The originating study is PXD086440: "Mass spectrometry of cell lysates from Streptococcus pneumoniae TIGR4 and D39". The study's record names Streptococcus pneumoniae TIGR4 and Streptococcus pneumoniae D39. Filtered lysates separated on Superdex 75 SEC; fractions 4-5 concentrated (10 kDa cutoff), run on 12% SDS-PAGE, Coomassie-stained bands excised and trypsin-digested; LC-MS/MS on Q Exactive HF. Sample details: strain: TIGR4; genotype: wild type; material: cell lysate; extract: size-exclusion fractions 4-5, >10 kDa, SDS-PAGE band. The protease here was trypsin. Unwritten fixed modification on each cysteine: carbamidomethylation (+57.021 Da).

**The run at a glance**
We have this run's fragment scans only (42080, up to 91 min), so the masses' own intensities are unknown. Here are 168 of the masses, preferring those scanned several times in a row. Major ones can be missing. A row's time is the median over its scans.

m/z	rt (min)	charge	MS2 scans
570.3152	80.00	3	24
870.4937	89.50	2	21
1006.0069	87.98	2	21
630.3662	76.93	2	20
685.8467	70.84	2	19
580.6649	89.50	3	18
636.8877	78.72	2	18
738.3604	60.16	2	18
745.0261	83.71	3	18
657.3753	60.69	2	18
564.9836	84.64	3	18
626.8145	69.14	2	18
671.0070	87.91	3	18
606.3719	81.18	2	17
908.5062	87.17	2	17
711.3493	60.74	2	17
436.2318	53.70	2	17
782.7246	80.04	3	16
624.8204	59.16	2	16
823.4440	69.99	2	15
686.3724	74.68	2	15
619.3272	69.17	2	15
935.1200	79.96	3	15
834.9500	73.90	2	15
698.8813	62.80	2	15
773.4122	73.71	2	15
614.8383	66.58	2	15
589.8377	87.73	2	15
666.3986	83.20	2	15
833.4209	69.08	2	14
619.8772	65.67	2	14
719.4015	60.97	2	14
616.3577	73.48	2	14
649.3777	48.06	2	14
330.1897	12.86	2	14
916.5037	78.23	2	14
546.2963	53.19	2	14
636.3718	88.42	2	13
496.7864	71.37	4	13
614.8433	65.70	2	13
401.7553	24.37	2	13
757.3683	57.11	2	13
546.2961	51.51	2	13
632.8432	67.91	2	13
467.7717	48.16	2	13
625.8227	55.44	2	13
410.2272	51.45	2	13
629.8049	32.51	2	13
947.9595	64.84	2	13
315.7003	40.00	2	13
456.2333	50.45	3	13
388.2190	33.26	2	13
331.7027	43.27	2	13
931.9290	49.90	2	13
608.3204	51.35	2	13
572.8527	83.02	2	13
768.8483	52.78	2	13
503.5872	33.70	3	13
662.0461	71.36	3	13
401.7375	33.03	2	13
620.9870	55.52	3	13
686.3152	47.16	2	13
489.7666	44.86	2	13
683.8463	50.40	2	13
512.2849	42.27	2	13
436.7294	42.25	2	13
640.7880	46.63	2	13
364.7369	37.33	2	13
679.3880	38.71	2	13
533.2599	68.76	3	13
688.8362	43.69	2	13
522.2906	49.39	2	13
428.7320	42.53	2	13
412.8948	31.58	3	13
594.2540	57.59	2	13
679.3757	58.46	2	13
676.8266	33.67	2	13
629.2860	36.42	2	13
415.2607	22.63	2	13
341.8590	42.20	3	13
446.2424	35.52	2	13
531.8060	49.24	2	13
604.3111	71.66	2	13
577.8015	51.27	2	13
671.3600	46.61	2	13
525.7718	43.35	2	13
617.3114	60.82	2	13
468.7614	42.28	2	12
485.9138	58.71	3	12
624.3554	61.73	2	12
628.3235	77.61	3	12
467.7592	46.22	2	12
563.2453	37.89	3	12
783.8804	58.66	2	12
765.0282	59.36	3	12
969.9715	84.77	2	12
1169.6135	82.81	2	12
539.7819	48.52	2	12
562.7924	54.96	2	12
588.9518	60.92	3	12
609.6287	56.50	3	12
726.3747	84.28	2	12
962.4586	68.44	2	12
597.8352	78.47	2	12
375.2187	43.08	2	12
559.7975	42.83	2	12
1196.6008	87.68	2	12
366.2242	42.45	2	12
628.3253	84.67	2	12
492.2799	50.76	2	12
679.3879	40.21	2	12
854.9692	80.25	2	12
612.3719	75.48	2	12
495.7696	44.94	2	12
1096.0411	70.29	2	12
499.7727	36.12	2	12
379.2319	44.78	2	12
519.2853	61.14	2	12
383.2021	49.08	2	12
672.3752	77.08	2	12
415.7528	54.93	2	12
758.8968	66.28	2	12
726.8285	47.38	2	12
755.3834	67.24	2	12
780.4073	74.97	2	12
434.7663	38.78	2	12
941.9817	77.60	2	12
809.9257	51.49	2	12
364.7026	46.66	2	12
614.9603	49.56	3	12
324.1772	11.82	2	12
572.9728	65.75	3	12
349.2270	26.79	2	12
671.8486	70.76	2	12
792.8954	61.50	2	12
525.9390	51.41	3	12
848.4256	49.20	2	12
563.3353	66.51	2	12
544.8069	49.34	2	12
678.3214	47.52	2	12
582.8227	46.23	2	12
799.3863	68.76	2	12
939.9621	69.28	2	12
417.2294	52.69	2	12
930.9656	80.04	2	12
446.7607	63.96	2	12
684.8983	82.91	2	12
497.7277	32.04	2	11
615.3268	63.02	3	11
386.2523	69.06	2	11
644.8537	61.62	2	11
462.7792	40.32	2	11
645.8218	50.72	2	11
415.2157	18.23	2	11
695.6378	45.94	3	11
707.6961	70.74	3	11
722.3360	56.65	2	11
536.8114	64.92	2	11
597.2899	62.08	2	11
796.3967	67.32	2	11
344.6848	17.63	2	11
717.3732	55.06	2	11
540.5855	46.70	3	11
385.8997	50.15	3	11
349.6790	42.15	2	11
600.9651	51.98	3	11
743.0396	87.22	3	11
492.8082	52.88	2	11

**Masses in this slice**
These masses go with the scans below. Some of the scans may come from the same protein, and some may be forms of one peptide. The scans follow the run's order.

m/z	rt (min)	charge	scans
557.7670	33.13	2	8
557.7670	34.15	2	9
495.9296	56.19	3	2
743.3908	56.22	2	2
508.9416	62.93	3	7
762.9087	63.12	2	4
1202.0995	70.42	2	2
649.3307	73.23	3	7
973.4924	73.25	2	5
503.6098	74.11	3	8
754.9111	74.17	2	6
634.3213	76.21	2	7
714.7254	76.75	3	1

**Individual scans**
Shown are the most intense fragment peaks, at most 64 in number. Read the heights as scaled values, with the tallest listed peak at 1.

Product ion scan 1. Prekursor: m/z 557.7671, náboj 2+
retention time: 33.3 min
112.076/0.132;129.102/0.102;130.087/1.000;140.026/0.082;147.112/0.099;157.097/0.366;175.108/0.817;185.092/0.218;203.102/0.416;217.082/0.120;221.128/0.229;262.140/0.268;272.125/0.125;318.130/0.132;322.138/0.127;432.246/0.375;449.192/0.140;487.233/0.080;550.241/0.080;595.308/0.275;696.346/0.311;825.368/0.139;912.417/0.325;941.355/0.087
Identified fragments:
147.112 y1
262.140 y2
432.246 y4
595.308 y5
696.346 y6
912.417 y8
203.102 b2
129.102 y1-18
130.087 y1-17
185.092 b2-18
272.125 b3-18
175.108 a2
217.082 int SE
318.130 int TSE
322.138 int TYG
Likeliest peptide: TTSETYGLDK (prob. 99%)

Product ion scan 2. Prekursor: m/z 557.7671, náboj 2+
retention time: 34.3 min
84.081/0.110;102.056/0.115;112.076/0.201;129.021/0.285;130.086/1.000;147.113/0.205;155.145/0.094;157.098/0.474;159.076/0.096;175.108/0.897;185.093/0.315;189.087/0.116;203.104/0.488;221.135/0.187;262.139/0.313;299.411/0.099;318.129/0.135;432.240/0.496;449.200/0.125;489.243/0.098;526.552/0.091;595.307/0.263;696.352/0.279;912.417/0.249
The same precursor as scan 1. The peaks in common include scan 1's b2, y1, y2, y4, y5, y6 and y8.
Identified fragments:
147.113 y1
262.139 y2
432.240 y4
595.307 y5
696.352 y6
912.417 y8
203.104 b2
130.086 y1-17
185.093 b2-18
175.108 a2
189.087 int TS
318.129 int TSE
449.200 int YGLD
84.081 Imm-K-17
102.056 Imm-E
Likeliest peptide: TTSETYGLDK (prob. 99%)

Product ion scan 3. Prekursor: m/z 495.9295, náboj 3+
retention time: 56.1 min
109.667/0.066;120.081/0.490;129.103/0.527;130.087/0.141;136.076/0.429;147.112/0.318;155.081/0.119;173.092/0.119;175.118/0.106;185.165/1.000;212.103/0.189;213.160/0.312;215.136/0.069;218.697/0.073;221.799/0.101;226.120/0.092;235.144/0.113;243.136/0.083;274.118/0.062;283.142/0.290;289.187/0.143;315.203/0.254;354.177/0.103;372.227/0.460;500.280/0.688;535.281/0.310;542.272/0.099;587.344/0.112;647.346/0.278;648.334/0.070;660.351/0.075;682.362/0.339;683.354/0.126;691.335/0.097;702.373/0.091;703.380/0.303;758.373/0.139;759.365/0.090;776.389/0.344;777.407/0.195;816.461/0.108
Identified fragments:
147.112 y1
315.203 y3
372.227 y4
535.281 y5
682.362 y6
691.335 b6
129.103 y1-18
130.087 y1-17
235.144 a2
226.120 int GPA
120.081 Imm-F
136.076 Imm-Y
Likeliest peptide: VYKENGIFYGPAK (prob. 99%)
Likely interfering peptide: VIEFPNAAK/2 at m/z 494.78, with b2 213.160, y3 289.187, y5 500.280, y6 647.346, y7 776.389

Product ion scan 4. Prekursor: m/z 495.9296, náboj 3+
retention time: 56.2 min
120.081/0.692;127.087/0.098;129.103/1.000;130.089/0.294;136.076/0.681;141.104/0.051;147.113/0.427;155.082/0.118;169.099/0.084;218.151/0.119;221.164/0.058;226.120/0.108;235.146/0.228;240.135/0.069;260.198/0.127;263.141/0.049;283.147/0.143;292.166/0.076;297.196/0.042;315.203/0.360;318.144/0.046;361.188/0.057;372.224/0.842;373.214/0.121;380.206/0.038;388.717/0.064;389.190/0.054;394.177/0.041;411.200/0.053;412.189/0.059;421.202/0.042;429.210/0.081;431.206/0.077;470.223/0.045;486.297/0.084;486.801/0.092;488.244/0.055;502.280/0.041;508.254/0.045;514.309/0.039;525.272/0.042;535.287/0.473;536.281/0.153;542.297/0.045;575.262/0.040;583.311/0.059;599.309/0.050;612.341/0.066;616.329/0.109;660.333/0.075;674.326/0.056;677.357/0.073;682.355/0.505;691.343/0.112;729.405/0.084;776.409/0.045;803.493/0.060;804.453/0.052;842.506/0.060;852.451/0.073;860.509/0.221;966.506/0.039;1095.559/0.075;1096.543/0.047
The same precursor as scan 3 and at about the same time. Recurring here: scan 3's b6, y1, y3, y4, y5 and y6.
Identified fragments:
147.113 y1
218.151 y2
315.203 y3
372.224 y4
535.287 y5
682.355 y6
852.451 y8
966.506 y9
1095.559 y10
263.141 b2
691.343 b6
129.103 y1-18
674.326 b6-17
1096.543 b9-18
235.146 a2
127.087 int GP-28
141.104 int PA-28
155.082 int GP
169.099 int PA
226.120 int GPA
292.166 int YK
318.144 int YGP
429.210 int KENG
120.081 Imm-F
136.076 Imm-Y
Likeliest peptide: VYKENGIFYGPAK (prob. 99%)

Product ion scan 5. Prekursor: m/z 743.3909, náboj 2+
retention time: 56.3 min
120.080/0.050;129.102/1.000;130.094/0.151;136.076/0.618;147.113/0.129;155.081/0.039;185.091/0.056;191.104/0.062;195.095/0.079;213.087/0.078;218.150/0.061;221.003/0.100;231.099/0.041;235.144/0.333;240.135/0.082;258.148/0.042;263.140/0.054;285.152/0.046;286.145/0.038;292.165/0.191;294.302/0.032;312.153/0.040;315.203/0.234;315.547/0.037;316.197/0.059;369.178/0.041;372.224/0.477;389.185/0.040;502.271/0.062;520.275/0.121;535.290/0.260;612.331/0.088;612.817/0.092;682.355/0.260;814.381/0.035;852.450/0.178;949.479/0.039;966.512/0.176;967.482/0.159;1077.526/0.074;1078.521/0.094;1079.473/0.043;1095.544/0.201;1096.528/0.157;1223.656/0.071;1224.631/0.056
The same neutral mass as scan 4, in a different charge state and at about the same time. The peaks in common include that scan's y2, y3, y4, y5, y6, y8, y9 and y10.
Identified fragments:
147.113 y1
218.150 y2
315.203 y3
372.224 y4
535.290 y5
682.355 y6
852.450 y8
966.512 y9
1095.544 y10
1223.656 y11
612.331 y11^2+
263.140 b2
520.275 b4
129.102 y1-18
949.479 y9-17
1077.526 y10-18
1078.521 y10-17
502.271 b4-18
1096.528 b9-18
235.144 a2
155.081 int GP
292.165 int YK
389.185 int YGPA
120.080 Imm-F
136.076 Imm-Y
Likeliest peptide: VYKENGIFYGPAK (prob. 99%)

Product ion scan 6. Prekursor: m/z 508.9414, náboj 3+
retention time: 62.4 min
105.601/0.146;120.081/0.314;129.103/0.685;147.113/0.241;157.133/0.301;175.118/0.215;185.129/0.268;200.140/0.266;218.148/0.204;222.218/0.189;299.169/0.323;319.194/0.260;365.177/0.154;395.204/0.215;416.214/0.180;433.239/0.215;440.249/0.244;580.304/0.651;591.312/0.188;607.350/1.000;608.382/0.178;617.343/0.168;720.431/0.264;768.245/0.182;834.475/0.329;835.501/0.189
Identified fragments:
147.113 y1
218.148 y2
319.194 y3
433.239 y4
580.304 y5
617.343 b5
129.103 y1-18
200.140 y2-18
416.214 y4-17
120.081 Imm-F
Likeliest peptide: LKDIM(ox)TNIFNTAK (prob. 99%)
Likely interfering peptide: LANIVIGYR/2 at m/z 509.81, with y1 175.118, b2 185.129, b3 299.169, y3 395.204, y5 607.350, y7 834.475

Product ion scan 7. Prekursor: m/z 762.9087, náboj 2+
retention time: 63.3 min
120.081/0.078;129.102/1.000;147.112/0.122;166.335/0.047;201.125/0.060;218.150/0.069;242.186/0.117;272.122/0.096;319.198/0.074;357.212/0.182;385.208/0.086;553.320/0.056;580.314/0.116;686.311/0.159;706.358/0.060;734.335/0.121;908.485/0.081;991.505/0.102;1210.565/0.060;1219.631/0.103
The same neutral mass as scan 6, at another charge. Recurring here: that scan's y1, y2, y3 and y5.
Identified fragments:
147.112 y1
218.150 y2
319.198 y3
580.314 y5
908.485 y8
706.358 y12^2+
242.186 b2
357.212 b3
129.102 y1-18
201.125 y2-17
1219.631 y11-64
120.081 Imm-F
Likeliest peptide: LKDIM(ox)TNIFNTAK (prob. 99%)

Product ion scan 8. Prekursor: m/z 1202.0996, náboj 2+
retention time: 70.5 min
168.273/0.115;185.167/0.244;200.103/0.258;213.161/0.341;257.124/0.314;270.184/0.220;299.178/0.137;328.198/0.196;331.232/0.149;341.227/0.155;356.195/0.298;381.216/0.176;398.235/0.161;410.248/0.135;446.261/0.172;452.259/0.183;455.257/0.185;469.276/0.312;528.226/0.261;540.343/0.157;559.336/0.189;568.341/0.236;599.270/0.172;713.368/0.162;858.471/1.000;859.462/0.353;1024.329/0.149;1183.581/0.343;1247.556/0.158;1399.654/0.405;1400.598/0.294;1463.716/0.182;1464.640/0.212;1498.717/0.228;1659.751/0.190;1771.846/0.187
Identified fragments:
331.232 y3
446.261 y4
559.336 y5
858.471 y8
213.161 b2
469.276 b5
568.341 b6
1771.846 y17-64
185.167 a2
257.124 int AQG
356.195 int VAQG
528.226 int PSDLD
599.270 int PSDLDA
Likeliest peptide: LVAQGVICVSEGANM(ox)PSDLDAIK (prob. 90%)

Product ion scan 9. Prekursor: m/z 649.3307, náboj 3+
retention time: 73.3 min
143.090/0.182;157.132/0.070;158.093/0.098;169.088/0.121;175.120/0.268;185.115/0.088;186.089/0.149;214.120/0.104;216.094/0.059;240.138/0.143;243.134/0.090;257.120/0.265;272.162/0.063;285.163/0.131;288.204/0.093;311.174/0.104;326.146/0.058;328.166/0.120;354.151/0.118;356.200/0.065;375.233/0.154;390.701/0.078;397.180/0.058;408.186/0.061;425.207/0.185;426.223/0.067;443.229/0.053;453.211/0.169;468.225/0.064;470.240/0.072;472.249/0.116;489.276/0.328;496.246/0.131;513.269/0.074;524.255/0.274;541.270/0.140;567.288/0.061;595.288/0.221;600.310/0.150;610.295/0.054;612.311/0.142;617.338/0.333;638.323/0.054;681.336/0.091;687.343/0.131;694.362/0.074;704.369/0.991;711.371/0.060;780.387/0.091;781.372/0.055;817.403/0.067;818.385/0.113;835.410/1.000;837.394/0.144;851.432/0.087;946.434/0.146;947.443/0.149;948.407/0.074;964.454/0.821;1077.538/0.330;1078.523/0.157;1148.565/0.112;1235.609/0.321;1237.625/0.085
Identified fragments:
175.120 y1
288.204 y2
375.233 y3
489.276 y4
617.338 y5
704.369 y6
835.410 y7
964.454 y8
1077.538 y9
1148.565 y10
1235.609 y11
328.166 b4
541.270 b7
612.311 b8
711.371 b9
158.093 y1-17
472.249 y4-17
600.310 y5-17
687.343 y6-17
817.403 y7-18
818.385 y7-17
946.434 y8-18
595.288 b8-17
694.362 b9-17
851.432 b11-18
186.089 int AN
214.120 int GGV
243.134 int LE
272.162 int SAL
947.443 y8-18 13C
Likeliest peptide: AANAGGVAVSALEMSQNSLR (prob. 99%)

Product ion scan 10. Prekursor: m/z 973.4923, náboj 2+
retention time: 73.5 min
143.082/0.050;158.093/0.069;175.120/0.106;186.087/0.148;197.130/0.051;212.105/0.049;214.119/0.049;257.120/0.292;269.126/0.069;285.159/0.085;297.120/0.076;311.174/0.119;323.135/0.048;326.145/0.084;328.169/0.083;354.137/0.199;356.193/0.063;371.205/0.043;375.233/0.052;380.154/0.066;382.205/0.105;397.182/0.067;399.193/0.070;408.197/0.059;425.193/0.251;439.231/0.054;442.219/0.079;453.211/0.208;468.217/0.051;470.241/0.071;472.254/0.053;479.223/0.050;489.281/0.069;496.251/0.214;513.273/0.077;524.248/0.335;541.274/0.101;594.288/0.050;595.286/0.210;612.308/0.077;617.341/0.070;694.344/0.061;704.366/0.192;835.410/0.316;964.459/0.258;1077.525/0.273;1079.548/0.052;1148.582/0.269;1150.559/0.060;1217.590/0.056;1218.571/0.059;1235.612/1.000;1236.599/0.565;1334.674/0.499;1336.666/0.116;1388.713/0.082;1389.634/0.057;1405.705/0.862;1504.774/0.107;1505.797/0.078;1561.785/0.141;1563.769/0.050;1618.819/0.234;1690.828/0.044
Same neutral mass as scan 9, in a different charge state and at about the same time. Recurring here: scan 9's y4, y5, y6, y7, y8, y9, y10 and y11.
Identified fragments:
175.120 y1
375.233 y3
489.281 y4
617.341 y5
704.366 y6
835.410 y7
964.459 y8
1077.525 y9
1148.582 y10
1235.612 y11
1334.674 y12
1405.705 y13
1504.774 y14
1561.785 y15
1618.819 y16
143.082 b2
257.120 b3
541.274 b7
612.308 b8
158.093 y1-17
472.254 y4-17
1217.590 y11-18
1218.571 y11-17
524.248 b7-17
594.288 b8-18
595.286 b8-17
694.344 b9-17
186.087 int AN
214.119 int GGV
Likeliest peptide: AANAGGVAVSALEMSQNSLR (prob. 99%)

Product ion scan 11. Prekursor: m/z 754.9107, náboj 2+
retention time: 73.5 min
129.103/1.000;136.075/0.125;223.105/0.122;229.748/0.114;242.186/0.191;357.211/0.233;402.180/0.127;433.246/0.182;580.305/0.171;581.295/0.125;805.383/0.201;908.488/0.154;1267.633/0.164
Against scan 7, this peptide measures about 16.00 Da lighter. Recurring here: that scan's b2, b3, y5 and y8.
Identified fragments:
433.246 y4
580.305 y5
908.488 y8
1267.633 y11
242.186 b2
357.211 b3
129.103 y1-18
Likeliest peptide: LKDIMTNIFNTAK (prob. 90%)

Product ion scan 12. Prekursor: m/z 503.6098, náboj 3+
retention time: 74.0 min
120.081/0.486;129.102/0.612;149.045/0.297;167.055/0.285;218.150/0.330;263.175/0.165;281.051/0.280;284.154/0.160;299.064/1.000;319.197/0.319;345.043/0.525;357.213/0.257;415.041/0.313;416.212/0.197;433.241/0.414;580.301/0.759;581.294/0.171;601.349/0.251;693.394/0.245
Against scan 6, this peptide measures about 15.99 Da lighter. The peaks in common include that scan's y2, y3 and y4.
Identified fragments:
218.150 y2
319.197 y3
433.241 y4
693.394 y6
357.213 b3
129.102 y1-18
416.212 y4-17
120.081 Imm-F
Likeliest peptide: LKDIMTNIFNTAK (prob. 99%)

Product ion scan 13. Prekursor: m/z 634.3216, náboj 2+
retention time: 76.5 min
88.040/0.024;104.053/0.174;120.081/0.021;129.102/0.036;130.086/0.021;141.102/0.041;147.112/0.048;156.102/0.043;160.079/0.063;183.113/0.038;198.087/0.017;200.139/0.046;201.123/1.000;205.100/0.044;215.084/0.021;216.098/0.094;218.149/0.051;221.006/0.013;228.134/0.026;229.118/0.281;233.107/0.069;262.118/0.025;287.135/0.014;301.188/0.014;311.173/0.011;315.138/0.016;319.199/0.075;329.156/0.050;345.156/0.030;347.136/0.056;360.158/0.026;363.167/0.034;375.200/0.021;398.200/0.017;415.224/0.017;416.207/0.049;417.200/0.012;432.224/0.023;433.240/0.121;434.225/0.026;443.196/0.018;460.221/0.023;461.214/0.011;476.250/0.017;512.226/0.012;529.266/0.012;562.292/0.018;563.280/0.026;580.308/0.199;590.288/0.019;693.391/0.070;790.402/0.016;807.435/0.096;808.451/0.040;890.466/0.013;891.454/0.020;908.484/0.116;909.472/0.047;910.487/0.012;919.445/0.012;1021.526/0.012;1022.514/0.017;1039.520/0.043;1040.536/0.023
Relative to scan 11, this peptide measures about 241.18 Da lighter. Recurring here: that scan's y4, y5 and y8.
Identified fragments:
147.112 y1
218.149 y2
319.199 y3
433.240 y4
580.308 y5
693.391 y6
807.435 y7
908.484 y8
1039.520 y9
229.118 b2
360.158 b3
129.102 y1-18
130.086 y1-17
200.139 y2-18
301.188 y3-18
562.292 y5-18
563.280 y5-17
790.402 y7-17
890.466 y8-18
891.454 y8-17
443.196 b4-18
88.040 a1
201.123 a2
198.087 int TN-18
216.098 int TN
228.134 int NI
262.118 int FN
287.135 int NTA
345.156 int FNT-18
347.136 int MTN
363.167 int FNT
375.200 int NIF
460.221 int IMTN
476.250 int TNIF
104.053 Imm-M
120.081 Imm-F
Likeliest peptide: DIMTNIFNTAK (prob. 99%)

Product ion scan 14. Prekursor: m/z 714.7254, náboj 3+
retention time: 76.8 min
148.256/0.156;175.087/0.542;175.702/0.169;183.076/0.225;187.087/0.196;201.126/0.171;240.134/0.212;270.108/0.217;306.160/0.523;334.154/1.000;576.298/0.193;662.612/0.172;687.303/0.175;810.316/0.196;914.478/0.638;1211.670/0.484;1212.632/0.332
Identified fragments:
576.298 y5
914.478 y8
1211.670 y11
334.154 b2
306.160 a2
201.126 int SI
Likeliest peptide: FWVLGAEKPSIPLQAQTEK (prob. 60%)

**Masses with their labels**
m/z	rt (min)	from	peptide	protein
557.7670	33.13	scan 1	TTSETYGLDK	gdhA
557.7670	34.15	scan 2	TTSETYGLDK	gdhA
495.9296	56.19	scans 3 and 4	VYKENGIFYGPAK	gdhA
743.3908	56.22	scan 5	VYKENGIFYGPAK	gdhA
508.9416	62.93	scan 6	LKDIM(ox)TNIFNTAK	gdhA
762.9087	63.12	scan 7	LKDIM(ox)TNIFNTAK	gdhA
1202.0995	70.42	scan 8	LVAQGVICVSEGANM(ox)PSDLDAIK	gdhA
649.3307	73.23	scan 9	AANAGGVAVSALEMSQNSLR	gdhA
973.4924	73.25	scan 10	AANAGGVAVSALEMSQNSLR	gdhA
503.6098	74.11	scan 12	LKDIMTNIFNTAK	gdhA
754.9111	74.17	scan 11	LKDIMTNIFNTAK	gdhA
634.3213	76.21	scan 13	DIMTNIFNTAK	gdhA
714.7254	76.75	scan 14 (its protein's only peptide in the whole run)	FWVLGAEKPSIPLQAQTEK (uncertain)	pheA, if the peptide is right (rests on one peptide)

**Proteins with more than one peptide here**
- Scans 1, 2, 3, 4, 5, 6, 7, 8, 9, 10, 11, 12 and 13: 6 peptides of Glutamate dehydrogenase (gdhA, A0A0H2UQJ7). These scans cover residues 335-390 and 402-424 of its 448 residues.